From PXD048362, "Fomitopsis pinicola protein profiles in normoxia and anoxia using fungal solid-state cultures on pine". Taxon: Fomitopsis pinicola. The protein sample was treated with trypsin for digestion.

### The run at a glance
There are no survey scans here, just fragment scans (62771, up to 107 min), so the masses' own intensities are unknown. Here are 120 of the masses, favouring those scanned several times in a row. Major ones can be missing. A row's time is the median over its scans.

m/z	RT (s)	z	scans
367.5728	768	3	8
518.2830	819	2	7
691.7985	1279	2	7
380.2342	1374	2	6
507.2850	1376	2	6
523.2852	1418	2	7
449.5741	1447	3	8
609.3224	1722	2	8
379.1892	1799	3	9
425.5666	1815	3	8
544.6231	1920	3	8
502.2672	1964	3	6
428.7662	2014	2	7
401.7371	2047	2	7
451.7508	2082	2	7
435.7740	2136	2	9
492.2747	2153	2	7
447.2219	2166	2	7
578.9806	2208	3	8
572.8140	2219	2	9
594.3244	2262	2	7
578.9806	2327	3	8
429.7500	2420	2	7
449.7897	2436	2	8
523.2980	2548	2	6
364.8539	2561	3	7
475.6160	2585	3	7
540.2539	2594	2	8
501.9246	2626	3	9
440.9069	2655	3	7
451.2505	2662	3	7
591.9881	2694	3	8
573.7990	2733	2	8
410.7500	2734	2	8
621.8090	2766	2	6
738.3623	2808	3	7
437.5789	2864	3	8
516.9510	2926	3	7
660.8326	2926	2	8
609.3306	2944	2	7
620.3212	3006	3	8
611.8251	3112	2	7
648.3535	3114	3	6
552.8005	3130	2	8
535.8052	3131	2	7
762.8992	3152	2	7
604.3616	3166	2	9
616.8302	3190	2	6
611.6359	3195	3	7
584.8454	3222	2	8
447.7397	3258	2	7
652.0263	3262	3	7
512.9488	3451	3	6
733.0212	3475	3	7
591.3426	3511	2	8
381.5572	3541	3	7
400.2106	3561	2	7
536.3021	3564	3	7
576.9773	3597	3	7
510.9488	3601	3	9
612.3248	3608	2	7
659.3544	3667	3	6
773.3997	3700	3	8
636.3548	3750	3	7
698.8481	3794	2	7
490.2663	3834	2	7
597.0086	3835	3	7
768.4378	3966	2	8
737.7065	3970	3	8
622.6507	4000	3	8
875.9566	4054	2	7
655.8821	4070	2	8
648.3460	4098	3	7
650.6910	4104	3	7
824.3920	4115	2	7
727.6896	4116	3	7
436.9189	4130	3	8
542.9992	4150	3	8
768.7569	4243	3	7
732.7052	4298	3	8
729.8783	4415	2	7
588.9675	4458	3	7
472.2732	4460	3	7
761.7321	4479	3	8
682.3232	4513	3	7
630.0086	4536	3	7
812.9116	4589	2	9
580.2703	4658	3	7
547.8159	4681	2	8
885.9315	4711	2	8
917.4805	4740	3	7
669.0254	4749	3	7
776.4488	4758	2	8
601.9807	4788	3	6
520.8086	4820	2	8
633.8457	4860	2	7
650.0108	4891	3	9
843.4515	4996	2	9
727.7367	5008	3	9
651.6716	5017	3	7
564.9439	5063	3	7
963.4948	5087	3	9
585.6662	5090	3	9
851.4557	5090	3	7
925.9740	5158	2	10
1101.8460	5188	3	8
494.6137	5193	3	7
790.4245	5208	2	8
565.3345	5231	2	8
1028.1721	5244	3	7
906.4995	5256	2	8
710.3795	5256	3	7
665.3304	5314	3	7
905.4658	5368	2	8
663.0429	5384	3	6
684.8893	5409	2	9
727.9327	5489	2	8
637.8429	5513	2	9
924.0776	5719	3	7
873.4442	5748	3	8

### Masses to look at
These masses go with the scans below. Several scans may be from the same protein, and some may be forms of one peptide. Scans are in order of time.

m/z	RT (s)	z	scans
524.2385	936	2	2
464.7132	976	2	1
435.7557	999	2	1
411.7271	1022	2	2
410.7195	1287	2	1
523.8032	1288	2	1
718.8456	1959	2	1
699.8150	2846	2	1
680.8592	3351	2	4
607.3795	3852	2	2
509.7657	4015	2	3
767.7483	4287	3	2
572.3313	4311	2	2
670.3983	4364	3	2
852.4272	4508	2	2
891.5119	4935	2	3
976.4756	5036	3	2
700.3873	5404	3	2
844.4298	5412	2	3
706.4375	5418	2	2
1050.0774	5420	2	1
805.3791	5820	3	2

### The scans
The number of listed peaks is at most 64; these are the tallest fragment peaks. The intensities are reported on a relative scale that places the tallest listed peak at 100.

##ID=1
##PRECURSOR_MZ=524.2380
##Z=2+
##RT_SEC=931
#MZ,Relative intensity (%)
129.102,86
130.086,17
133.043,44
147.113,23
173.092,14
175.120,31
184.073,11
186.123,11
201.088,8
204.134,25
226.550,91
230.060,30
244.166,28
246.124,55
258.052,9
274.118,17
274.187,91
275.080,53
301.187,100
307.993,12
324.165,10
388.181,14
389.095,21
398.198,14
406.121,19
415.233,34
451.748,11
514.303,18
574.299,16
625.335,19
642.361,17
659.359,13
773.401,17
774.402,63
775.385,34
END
Matched peaks: 129.102: y1-H2O, 130.086: y1-NH3, 133.043: a1, 147.113: y1, 186.123: y2-H2O, 204.134: y2, 258.052: b2-NH3, 275.080: b2, 301.187: y3, 389.095: b3-NH3, 398.198: y4-NH3, 406.121: b3, 415.233: y4, 514.303: y5, 625.335: y6-NH3, 642.361: y6, 773.401: y7
Peptide call: C(+57.02)NMQVNPGK
Estimated confidence: 99%

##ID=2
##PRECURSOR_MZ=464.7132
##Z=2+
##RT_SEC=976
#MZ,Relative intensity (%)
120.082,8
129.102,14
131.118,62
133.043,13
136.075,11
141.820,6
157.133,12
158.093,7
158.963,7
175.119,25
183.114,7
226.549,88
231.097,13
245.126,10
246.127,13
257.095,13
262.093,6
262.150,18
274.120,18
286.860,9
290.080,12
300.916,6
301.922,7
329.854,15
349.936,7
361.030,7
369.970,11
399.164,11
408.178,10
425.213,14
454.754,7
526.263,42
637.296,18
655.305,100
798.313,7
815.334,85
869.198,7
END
Matched peaks: 133.043: immonium C(cam), 136.075: immonium Y, 158.093: y1-NH3, 175.119: y1, 231.097: internal-ET, 245.126: y2-NH3, 246.127: a2, 262.150: y2, 274.120: b2, 290.080: internal-C(+57.02)E, 399.164: y6-H2O²⁺, 425.213: y3, 526.263: y4, 637.296: y5-H2O, 655.305: y5, 798.313: y6-NH3, 815.334: y6
Peptide call: LC(+57.02)ETYSR
Estimated confidence: 99%

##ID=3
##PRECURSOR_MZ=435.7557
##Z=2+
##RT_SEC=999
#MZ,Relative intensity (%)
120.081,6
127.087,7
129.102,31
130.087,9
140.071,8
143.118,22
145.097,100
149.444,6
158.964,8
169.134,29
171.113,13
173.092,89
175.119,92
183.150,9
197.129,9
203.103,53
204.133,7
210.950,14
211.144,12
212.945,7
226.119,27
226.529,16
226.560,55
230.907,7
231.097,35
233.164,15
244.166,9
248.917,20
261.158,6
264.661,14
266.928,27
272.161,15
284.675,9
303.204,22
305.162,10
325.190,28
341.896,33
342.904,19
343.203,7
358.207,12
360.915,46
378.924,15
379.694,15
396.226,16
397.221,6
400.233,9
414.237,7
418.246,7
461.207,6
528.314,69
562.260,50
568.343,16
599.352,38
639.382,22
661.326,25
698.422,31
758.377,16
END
Matched peaks: 129.102: y1-H2O, 130.087: y1-NH3, 145.097: a2, 173.092: b2, 204.133: y2, 244.166: a3, 264.661: y5²⁺, 272.161: b3, 303.204: y3, 325.190: b4-H2O, 343.203: b4, 396.226: internal-VAPQ, 414.237: y4-NH3, 528.314: y5, 599.352: y6, 698.422: y7
Peptide call: TAVAPQVGK
Estimated confidence: 99%

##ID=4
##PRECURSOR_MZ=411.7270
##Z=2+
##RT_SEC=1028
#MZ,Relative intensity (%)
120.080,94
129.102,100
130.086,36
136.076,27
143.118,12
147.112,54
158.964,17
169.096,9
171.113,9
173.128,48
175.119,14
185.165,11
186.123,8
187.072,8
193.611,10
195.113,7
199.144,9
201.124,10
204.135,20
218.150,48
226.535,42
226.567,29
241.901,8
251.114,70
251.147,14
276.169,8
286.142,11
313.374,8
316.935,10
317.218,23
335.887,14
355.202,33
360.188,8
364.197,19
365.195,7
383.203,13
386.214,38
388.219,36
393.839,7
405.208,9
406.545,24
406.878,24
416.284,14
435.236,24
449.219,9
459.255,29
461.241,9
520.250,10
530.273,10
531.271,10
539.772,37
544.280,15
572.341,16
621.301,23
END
Matched peaks: 129.102: y1-H2O, 130.086: y1-NH3, 147.112: y1, 186.123: y2-H2O, 204.135: y2, 251.114: b2, 355.202: y7²⁺, 364.197: b3, 388.219: y4, 435.236: b4, 459.255: y5, 572.341: y6
Peptide call: (+42.01)-AHLAPSGK
Estimated confidence: 99%

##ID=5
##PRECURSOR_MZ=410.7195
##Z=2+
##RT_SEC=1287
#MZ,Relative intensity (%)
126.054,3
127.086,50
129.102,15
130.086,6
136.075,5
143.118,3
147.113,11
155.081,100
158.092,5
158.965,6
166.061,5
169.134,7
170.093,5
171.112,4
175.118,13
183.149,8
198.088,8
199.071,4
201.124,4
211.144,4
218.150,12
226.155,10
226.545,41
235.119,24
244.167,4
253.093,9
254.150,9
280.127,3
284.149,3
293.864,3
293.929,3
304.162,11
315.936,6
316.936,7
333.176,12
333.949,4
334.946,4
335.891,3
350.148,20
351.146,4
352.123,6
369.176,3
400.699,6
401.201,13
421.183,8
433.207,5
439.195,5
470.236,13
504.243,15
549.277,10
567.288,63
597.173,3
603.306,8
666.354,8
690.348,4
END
Matched peaks: 127.086: a2, 129.102: y1-H2O, 130.086: y1-NH3, 147.113: y1, 155.081: b2, 201.124: y2-NH3, 218.150: y2, 226.155: a3, 235.119: internal-PH, 253.093: internal-HD, 254.150: b3, 284.149: y5²⁺, 333.176: y3, 350.148: internal-PHD, 421.183: internal-PHDA, 470.236: y4, 549.277: y5-H2O, 567.288: y5, 666.354: y6
Peptide call: GPVPHDAK
Estimated confidence: 99%

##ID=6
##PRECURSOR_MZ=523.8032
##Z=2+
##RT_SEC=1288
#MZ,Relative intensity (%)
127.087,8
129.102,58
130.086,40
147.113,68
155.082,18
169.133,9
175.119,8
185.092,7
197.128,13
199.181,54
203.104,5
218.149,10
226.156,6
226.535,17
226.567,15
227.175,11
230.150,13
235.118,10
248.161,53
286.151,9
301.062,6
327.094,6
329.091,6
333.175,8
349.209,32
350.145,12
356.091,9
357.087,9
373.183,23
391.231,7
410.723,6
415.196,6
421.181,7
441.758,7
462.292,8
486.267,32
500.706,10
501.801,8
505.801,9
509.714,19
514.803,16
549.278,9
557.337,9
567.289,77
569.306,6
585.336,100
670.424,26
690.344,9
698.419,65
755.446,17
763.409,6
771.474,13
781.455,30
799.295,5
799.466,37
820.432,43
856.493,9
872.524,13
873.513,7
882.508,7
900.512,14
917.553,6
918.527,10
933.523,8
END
Relative to scan 5, this peptide measures about 226.17 Da heavier. Shared peaks include scan 5's y1, y2, y3 and y5.
Matched peaks: 129.102: y1-H2O, 130.086: y1-NH3, 147.113: y1, 199.181: a2, 218.149: y2, 227.175: b2, 333.175: y3, 350.145: internal-PHD, 410.723: y8²⁺, 421.181: internal-PHDA, 514.803: parent-H2O²⁺, 549.278: y5-H2O, 567.289: y5, 763.409: y7, 820.432: y8, 933.523: y9
Peptide call: LLGPVPHDAK
Estimated confidence: 99%

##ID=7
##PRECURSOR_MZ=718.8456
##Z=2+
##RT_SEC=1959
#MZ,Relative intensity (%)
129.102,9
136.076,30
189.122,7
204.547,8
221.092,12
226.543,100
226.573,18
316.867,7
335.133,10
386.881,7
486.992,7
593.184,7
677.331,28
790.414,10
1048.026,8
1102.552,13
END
Matched peaks: 129.102: y1-H2O, 136.076: immonium Y, 221.092: b2, 335.133: b3, 677.331: y6, 790.414: y7, 1102.552: y10
Peptide call: YGNPSQLPSSMQK
Estimated confidence: 90%

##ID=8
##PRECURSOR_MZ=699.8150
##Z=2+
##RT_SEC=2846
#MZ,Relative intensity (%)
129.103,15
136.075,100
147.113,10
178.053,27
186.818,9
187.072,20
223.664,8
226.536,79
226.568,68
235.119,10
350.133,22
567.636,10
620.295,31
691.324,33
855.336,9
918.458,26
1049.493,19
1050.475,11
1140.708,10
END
Matched peaks: 129.103: y1-H2O, 136.075: immonium Y, 147.113: y1, 187.072: b2, 350.133: b3, 620.295: y6, 691.324: y7, 918.458: y9, 1049.493: y10
Peptide call: DAYMNLAGEEASK
Estimated confidence: 99%

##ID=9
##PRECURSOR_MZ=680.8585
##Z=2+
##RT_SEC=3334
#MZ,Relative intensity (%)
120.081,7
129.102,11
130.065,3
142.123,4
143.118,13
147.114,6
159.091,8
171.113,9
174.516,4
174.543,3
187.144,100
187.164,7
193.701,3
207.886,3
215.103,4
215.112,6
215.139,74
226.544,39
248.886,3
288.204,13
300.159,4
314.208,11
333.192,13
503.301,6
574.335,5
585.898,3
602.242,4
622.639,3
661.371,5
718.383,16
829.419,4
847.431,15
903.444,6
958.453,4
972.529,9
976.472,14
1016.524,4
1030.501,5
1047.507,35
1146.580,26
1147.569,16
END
Matched peaks: 129.102: y1-H2O, 143.118: internal-VA-CO, 147.114: y1, 159.091: immonium W, 171.113: internal-VA, 187.144: a2, 215.139: b2, 314.208: b3, 333.192: y2, 503.301: y4, 574.335: y5, 661.371: y6, 718.383: y7, 829.419: y8-H2O, 847.431: y8, 976.472: y9, 1047.507: y10, 1146.580: y11
Peptide call: TIVAEEGSAGLWK
Estimated confidence: 99%

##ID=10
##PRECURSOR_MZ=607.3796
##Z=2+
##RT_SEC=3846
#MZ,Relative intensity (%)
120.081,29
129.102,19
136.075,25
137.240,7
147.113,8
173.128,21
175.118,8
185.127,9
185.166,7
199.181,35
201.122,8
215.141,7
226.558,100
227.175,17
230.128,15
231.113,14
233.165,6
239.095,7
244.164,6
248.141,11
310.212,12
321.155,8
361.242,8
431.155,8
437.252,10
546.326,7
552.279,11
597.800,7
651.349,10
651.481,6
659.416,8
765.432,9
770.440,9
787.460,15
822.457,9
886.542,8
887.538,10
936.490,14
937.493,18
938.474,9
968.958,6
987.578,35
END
Matched peaks: 129.102: y1-H2O, 147.113: y1, 199.181: a2, 227.175: b2, 310.212: b3-H2O, 361.242: y3, 546.326: y5, 659.416: y6, 770.440: y7-NH3, 787.460: y7, 886.542: y8, 987.578: y9
Peptide call: LITVQLANTLK
Estimated confidence: 99%

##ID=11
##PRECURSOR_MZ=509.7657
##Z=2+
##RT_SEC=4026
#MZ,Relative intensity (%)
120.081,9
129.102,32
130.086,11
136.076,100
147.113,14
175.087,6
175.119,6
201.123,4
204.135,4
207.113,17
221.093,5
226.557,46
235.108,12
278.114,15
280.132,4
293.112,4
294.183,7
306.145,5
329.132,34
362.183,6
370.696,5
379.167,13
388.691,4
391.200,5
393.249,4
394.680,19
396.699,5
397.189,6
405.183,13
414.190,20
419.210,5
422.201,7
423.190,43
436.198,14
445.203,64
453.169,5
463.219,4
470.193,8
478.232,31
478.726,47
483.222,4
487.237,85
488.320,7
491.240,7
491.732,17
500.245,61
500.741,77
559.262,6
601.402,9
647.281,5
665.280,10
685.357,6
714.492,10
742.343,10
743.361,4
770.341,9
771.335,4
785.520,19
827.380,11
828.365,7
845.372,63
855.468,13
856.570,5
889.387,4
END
Matched peaks: 120.081: immonium F, 129.102: y1-H2O, 130.086: y1-NH3, 136.076: immonium Y, 147.113: y1, 221.093: b2, 294.183: y2, 393.249: y3, 685.357: y5, 855.468: y7
Peptide call: YGLYEVFK
Estimated confidence: 99%
Probable second peptide in the scan: YAALLIISR [z=2] - 175.119: y1, 235.108: b2, 306.145: b3, 488.320: y4, 601.402: y5, 714.492: y6

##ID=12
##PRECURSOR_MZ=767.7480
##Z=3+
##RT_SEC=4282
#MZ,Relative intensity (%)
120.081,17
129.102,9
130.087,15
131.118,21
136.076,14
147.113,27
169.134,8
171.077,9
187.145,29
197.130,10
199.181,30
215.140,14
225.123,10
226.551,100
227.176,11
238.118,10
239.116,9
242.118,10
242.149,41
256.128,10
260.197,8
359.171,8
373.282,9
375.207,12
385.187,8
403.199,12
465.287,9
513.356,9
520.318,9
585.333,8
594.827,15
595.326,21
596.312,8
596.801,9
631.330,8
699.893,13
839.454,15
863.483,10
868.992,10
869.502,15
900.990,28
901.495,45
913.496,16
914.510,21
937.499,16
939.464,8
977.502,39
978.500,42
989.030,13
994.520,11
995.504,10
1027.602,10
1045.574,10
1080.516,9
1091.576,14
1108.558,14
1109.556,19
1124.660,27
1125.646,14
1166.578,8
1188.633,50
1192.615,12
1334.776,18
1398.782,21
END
Matched peaks: 120.081: immonium F, 225.123: b2-NH3, 238.118: internal-SAP-H2O, 242.149: b2, 256.128: internal-SAP, 403.199: internal-PGTF, 594.827: y11²⁺, 595.326: y11²⁺ M+1, 699.893: y13²⁺, 868.992: y17-CH4SO²⁺, 900.990: y17²⁺, 901.495: y17²⁺ M+1, 914.510: y9-CH4SO, 978.500: y9, 1091.576: y10, 1188.633: y11, 1192.615: b12-H2O, 1334.776: y13-CH4SO, 1398.782: y13
Peptide call: IQTSAPGTFPIPIGAALKEM(+15.99)SR
Estimated confidence: 90%
Probable second peptide in the scan: IITHPNFNGNTLDNDIM(+15.99)LIK [z=3] - 147.113: y1, 227.176: b2, 260.197: y2, 373.282: y3, 520.318: y4, 977.502: y8, 1108.558: b10

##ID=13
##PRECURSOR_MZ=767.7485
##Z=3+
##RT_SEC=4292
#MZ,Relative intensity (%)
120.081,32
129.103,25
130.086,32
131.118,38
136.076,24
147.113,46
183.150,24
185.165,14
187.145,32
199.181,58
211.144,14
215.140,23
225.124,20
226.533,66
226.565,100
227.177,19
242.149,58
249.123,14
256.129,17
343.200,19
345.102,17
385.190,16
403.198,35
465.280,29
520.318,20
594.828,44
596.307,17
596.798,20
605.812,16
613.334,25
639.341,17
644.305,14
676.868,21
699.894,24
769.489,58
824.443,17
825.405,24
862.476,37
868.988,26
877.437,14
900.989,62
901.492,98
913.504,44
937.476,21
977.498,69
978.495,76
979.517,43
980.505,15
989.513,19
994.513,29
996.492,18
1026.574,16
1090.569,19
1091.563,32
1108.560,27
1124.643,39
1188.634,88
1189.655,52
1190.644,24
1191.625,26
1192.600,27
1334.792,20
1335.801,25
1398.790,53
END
The same precursor as scan 12 and at about the same time. Shared peaks include that scan's b2, y9, y11, y11²⁺, y13, y13²⁺ and y17²⁺.
Matched peaks: 120.081: immonium F, 225.124: b2-NH3, 242.149: b2, 256.129: internal-SAP, 343.200: b3, 403.198: internal-PGTF, 594.828: y11²⁺, 613.334: internal-PGTFPI, 699.894: y13²⁺, 868.988: y17-CH4SO²⁺, 900.989: y17²⁺, 901.492: y17²⁺ M+1, 978.495: y9, 1124.643: y11-CH4SO, 1188.634: y11, 1398.790: y13
Peptide call: IQTSAPGTFPIPIGAALKEM(+15.99)SR
Estimated confidence: 90%
Probable second peptide in the scan: IITHPNFNGNTLDNDIM(+15.99)LIK [z=3] - 147.113: y1, 227.177: b2, 465.280: b4, 520.318: y4, 862.476: y7, 977.498: y8, 994.513: b9, 1108.560: b10, 1191.625: y10

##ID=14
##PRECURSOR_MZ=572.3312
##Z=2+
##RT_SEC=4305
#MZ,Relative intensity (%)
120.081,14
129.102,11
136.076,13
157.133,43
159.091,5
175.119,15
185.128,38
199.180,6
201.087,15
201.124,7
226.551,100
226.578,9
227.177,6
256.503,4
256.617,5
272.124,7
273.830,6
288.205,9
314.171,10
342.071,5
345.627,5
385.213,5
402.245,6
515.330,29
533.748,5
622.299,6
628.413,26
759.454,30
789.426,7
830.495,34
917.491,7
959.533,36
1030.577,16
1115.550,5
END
Matched peaks: 157.133: a2, 175.119: y1, 185.128: b2, 199.180: internal-LL-CO, 201.087: internal-AE, 227.177: internal-LL, 272.124: internal-AEA, 288.205: y2, 314.171: b3, 385.213: b4, 402.245: y3, 515.330: y4, 628.413: y5, 759.454: y6, 830.495: y7, 959.533: y8, 1030.577: y9
Peptide call: LAEAMLLNLR
Estimated confidence: 99%

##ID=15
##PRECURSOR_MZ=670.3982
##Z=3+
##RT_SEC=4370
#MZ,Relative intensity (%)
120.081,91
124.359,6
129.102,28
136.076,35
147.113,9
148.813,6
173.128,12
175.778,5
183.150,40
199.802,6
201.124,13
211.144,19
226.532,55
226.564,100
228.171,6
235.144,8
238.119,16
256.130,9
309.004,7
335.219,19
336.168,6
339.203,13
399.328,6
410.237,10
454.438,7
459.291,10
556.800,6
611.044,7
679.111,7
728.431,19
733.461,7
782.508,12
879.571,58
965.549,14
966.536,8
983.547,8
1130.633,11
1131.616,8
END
Matched peaks: 120.081: immonium F, 129.102: y1-H2O, 147.113: y1, 211.144: b2-NH3, 228.171: b2, 238.119: internal-SAP-H2O, 256.130: internal-SAP, 335.219: y7²⁺, 339.203: internal-PIGA, 410.237: internal-PIGAA, 459.291: y5, 556.800: b11-H2O²⁺, 728.431: b7, 782.508: y8, 879.571: y9, 965.549: b10-H2O, 966.536: b10-NH3, 983.547: b10, 1130.633: b11
Peptide call: VKIQTSAPGTFPIPIGAALK
Estimated confidence: 90%

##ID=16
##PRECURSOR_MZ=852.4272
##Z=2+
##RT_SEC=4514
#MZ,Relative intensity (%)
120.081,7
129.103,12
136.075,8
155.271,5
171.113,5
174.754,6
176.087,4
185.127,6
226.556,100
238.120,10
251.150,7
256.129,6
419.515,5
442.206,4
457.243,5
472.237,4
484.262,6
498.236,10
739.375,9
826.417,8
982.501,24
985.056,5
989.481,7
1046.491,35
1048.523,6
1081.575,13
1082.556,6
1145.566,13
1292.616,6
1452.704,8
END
Matched peaks: 120.081: immonium F, 129.103: a2, 136.075: immonium Y, 238.120: internal-GPT-H2O, 256.129: internal-GPT, 498.236: y4, 739.375: y6, 826.417: y7, 982.501: y9-CH4SO, 989.481: y8, 1046.491: y9, 1145.566: y10, 1292.616: y11
Peptide call: GVGPTFVGYSLQGM(+15.99)FK
Estimated confidence: 90%

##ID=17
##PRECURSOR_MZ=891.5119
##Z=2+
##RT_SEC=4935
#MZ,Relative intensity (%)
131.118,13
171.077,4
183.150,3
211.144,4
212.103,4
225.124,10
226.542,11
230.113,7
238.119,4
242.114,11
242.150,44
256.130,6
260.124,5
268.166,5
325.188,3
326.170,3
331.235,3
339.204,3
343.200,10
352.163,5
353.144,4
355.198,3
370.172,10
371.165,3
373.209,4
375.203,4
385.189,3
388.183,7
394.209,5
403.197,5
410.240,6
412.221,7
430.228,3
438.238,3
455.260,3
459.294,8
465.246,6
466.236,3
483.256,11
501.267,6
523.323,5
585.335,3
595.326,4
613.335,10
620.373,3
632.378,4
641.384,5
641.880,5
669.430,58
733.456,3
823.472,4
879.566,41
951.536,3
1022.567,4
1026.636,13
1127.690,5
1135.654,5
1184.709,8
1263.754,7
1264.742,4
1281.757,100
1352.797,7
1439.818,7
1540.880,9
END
Against scan 15, the neutral mass is about 227.16 Da lighter. Shared peaks include that scan's y5 and y9. Shifted by that mass: that scan's b7 to 501.267 (b5 here).
Matched peaks: 183.150: internal-PI-CO, 211.144: internal-PI, 212.103: internal-QT-H2O, 225.124: b2-NH3, 230.113: internal-QT, 238.119: internal-SAP-H2O, 242.114: internal-TSA-H2O, 242.150: b2, 256.130: internal-SAP, 260.124: internal-TSA, 268.166: internal-PIG, 325.188: b3-H2O, 326.170: b3-NH3, 331.235: y3, 339.204: internal-PIGA, 343.200: b3, 388.183: internal-QTSA, 403.197: internal-PGTF, 410.240: internal-PIGAA, 412.221: b4-H2O, 430.228: b4, 459.294: y5, 483.256: b5-H2O, 501.267: b5, 523.323: internal-PIGAAL, 613.335: internal-PGTFPI, 632.378: y13-H2O²⁺, 641.384: y13²⁺, 641.880: y13²⁺ M+1, 669.430: y7, 879.566: y9, 1026.636: y10, 1127.690: y11, 1184.709: y12, 1263.754: y13-H2O, 1264.742: y13-NH3, 1281.757: y13, 1352.797: y14, 1439.818: y15, 1540.880: y16
Peptide call: IQTSAPGTFPIPIGAALK
Estimated confidence: 99%

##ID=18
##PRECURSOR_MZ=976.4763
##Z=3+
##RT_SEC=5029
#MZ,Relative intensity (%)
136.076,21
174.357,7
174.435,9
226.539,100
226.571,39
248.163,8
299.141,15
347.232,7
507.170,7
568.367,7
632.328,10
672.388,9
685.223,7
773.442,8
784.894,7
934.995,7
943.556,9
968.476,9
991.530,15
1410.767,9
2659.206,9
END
Matched peaks: 136.076: immonium Y, 248.163: y2, 299.141: a2, 347.232: y3, 507.170: internal-TNC(+57.02)M, 672.388: y6, 685.223: b5-NH3, 773.442: y7, 943.556: y9, 991.530: y20²⁺, 1410.767: y14
Peptide call: YYTNC(+57.02)MIGGILAC(+57.02)GTTHAGITPLDVTK
Estimated confidence: 90%

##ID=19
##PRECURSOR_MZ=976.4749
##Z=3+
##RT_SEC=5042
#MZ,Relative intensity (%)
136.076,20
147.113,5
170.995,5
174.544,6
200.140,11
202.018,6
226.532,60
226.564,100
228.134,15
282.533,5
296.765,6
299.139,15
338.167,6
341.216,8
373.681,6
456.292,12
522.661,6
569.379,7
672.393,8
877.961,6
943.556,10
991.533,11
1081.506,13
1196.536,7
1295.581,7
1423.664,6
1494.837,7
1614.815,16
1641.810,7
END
Same precursor as scan 18 and at about the same time. The peaks in common include that scan's y6, y9 and y20²⁺.
Matched peaks: 136.076: immonium Y, 147.113: y1, 228.134: internal-IGG, 299.139: a2, 672.393: y6, 877.961: y17²⁺, 943.556: y9, 991.533: y20²⁺, 1641.810: y16
Peptide call: YYTNC(+57.02)MIGGILAC(+57.02)GTTHAGITPLDVTK
Estimated confidence: 60%

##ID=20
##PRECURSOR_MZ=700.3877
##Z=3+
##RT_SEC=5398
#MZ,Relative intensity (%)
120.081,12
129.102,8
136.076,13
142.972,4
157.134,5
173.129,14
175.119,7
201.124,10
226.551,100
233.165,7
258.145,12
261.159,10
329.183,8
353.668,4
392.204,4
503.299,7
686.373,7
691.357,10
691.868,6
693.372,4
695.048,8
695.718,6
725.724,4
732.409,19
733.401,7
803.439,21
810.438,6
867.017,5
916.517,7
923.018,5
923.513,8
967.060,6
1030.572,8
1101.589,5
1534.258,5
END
Matched peaks: 173.129: a2, 175.119: y1, 201.124: b2, 258.145: b3, 329.183: b4, 503.299: y5, 732.409: y7, 803.439: y8, 810.438: b9-H2O, 916.517: y9, 1030.572: y10, 1101.589: y11
Peptide call: SLGAIASEVGIANLATQGLGTR
Estimated confidence: 90%

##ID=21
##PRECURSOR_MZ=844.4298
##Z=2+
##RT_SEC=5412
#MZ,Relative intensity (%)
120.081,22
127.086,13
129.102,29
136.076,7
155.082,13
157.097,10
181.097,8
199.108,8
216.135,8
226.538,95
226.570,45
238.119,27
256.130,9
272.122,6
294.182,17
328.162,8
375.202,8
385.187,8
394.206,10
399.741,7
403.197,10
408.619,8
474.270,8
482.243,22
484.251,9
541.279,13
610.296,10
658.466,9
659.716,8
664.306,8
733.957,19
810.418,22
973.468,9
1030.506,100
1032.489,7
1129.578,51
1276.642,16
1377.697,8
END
Relative to scan 16, this peptide measures about 15.99 Da lighter. Shifted by that mass: scan 16's y4 to 482.243, y7 to 810.418, y8 to 973.468, y9 to 1030.506, y10 to 1129.578.
Matched peaks: 120.081: immonium F, 127.086: internal-GP-CO, 129.102: a2, 136.076: immonium Y, 155.082: internal-GP, 157.097: b2, 181.097: internal-PT-H2O, 199.108: internal-PT, 238.119: internal-GPT-H2O, 256.130: internal-GPT, 294.182: y2, 394.206: b5-H2O, 403.197: internal-GPTF, 482.243: y4, 541.279: b6-H2O, 610.296: y5, 810.418: y7, 973.468: y8, 1030.506: y9, 1129.578: y10, 1276.642: y11, 1377.697: y12
Peptide call: GVGPTFVGYSLQGMFK
Estimated confidence: 99%

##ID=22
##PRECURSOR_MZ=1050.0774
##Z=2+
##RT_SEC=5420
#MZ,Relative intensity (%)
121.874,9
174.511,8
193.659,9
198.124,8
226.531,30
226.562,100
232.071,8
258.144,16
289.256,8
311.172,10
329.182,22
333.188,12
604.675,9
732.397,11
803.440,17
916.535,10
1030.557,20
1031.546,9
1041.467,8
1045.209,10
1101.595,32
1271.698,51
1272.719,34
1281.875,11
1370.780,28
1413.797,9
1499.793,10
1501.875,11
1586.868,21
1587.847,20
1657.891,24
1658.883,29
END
Same neutral mass as scan 20, at another charge and at about the same time. The peaks in common include scan 20's b3, b4, y7, y8, y9, y10 and y11.
Matched peaks: 258.144: b3, 311.172: b4-H2O, 329.182: b4, 333.188: y3, 732.397: y7, 803.440: y8, 916.535: y9, 1030.557: y10, 1101.595: y11, 1271.698: y13, 1370.780: y14, 1499.793: y15, 1586.868: y16, 1657.891: y17, 1658.883: y17 M+1
Peptide call: SLGAIASEVGIANLATQGLGTR
Estimated confidence: 99%

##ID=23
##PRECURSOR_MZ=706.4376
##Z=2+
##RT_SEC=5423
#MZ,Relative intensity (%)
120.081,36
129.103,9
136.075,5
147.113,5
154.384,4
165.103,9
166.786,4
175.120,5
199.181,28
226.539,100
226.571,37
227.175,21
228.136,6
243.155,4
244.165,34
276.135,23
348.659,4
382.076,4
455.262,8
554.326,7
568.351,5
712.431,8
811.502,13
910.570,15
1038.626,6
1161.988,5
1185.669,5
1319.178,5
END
Matched peaks: 120.081: immonium F, 129.103: y1-H2O, 147.113: y1, 199.181: a2, 227.175: b2, 244.165: y2, 455.262: internal-VNLQ, 712.431: y6, 811.502: y7, 910.570: y8, 1038.626: y9
Peptide call: LLFQVVNLQIPK
Estimated confidence: 99%

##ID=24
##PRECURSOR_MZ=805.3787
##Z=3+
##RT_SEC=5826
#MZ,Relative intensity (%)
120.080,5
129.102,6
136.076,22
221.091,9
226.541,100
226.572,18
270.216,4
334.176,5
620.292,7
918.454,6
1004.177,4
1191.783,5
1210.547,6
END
Matched peaks: 120.080: immonium F, 129.102: y1-H2O, 136.076: immonium Y, 221.091: b2, 334.176: b3, 620.292: y6, 918.454: y9, 1210.547: y11-H2O
Peptide call: YGLYEVFKDAYM(+15.99)NLAGEEASK
Estimated confidence: 60%

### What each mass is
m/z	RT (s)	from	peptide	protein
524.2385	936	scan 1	C(+57.02)NMQVNPGK	Mitochondrial carrier protein (S8E8D5)
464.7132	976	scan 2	LC(+57.02)ETYSR	Importin N-terminal domain-containing protein (S8FW71)
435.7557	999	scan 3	TAVAPQVGK	Importin N-terminal domain-containing protein (S8FW71)
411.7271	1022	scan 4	(+42.01)-AHLAPSGK	Mitochondrial carrier protein (S8E8D5)
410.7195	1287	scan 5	GPVPHDAK	Mitochondrial carrier protein (S8E8D5)
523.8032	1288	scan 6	LLGPVPHDAK	Mitochondrial carrier protein (S8E8D5)
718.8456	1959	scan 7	YGNPSQLPSSMQK	Importin N-terminal domain-containing protein (S8FW71)
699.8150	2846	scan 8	DAYMNLAGEEASK	Mitochondrial carrier protein (S8E8D5)
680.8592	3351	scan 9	TIVAEEGSAGLWK	Mitochondrial carrier protein (S8E8D5)
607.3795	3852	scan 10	LITVQLANTLK	Importin N-terminal domain-containing protein (S8FW71)
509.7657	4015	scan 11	YGLYEVFK	Mitochondrial carrier protein (S8E8D5)
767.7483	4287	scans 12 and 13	IQTSAPGTFPIPIGAALKEM(+15.99)SR	Mitochondrial carrier protein (S8E8D5)
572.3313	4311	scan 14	LAEAMLLNLR	Importin N-terminal domain-containing protein (S8FW71)
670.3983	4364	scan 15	VKIQTSAPGTFPIPIGAALK	Mitochondrial carrier protein (S8E8D5)
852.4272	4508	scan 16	GVGPTFVGYSLQGM(+15.99)FK	Mitochondrial carrier protein (S8E8D5)
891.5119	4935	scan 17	IQTSAPGTFPIPIGAALK	Mitochondrial carrier protein (S8E8D5)
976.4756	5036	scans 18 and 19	YYTNC(+57.02)MIGGILAC(+57.02)GTTHAGITPLDVTK	Mitochondrial carrier protein (S8E8D5)
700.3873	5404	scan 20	SLGAIASEVGIANLATQGLGTR	Mitochondrial carrier protein (S8E8D5)
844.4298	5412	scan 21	GVGPTFVGYSLQGMFK	Mitochondrial carrier protein (S8E8D5)
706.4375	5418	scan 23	LLFQVVNLQIPK	Importin N-terminal domain-containing protein (S8FW71)
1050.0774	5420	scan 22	SLGAIASEVGIANLATQGLGTR	Mitochondrial carrier protein (S8E8D5)
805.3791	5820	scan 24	YGLYEVFKDAYM(+15.99)NLAGEEASK (uncertain)	Mitochondrial carrier protein (S8E8D5), if the peptide is right

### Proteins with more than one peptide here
- Scans 1, 4, 5, 6, 8, 9, 11, 12, 13, 15, 16, 17, 18, 20, 21 and 22: 13 peptides of Mitochondrial carrier protein (FOMPIDRAFT_1023356, S8E8D5, Fomitopsis schrenkii). These scans cover residues 2-9, 14-59, 69-118, 148-171 and 263-284 of its 314 residues. Scans 19 and 24 may belong here too.
- Scans 2, 3, 7, 10, 14 and 23: 6 peptides of Importin N-terminal domain-containing protein (FOMPIDRAFT_1139559, S8FW71, Fomitopsis schrenkii). These scans cover residues 107-117, 235-246, 279-291, 543-551, 594-600 and 770-779 of its 1042 residues.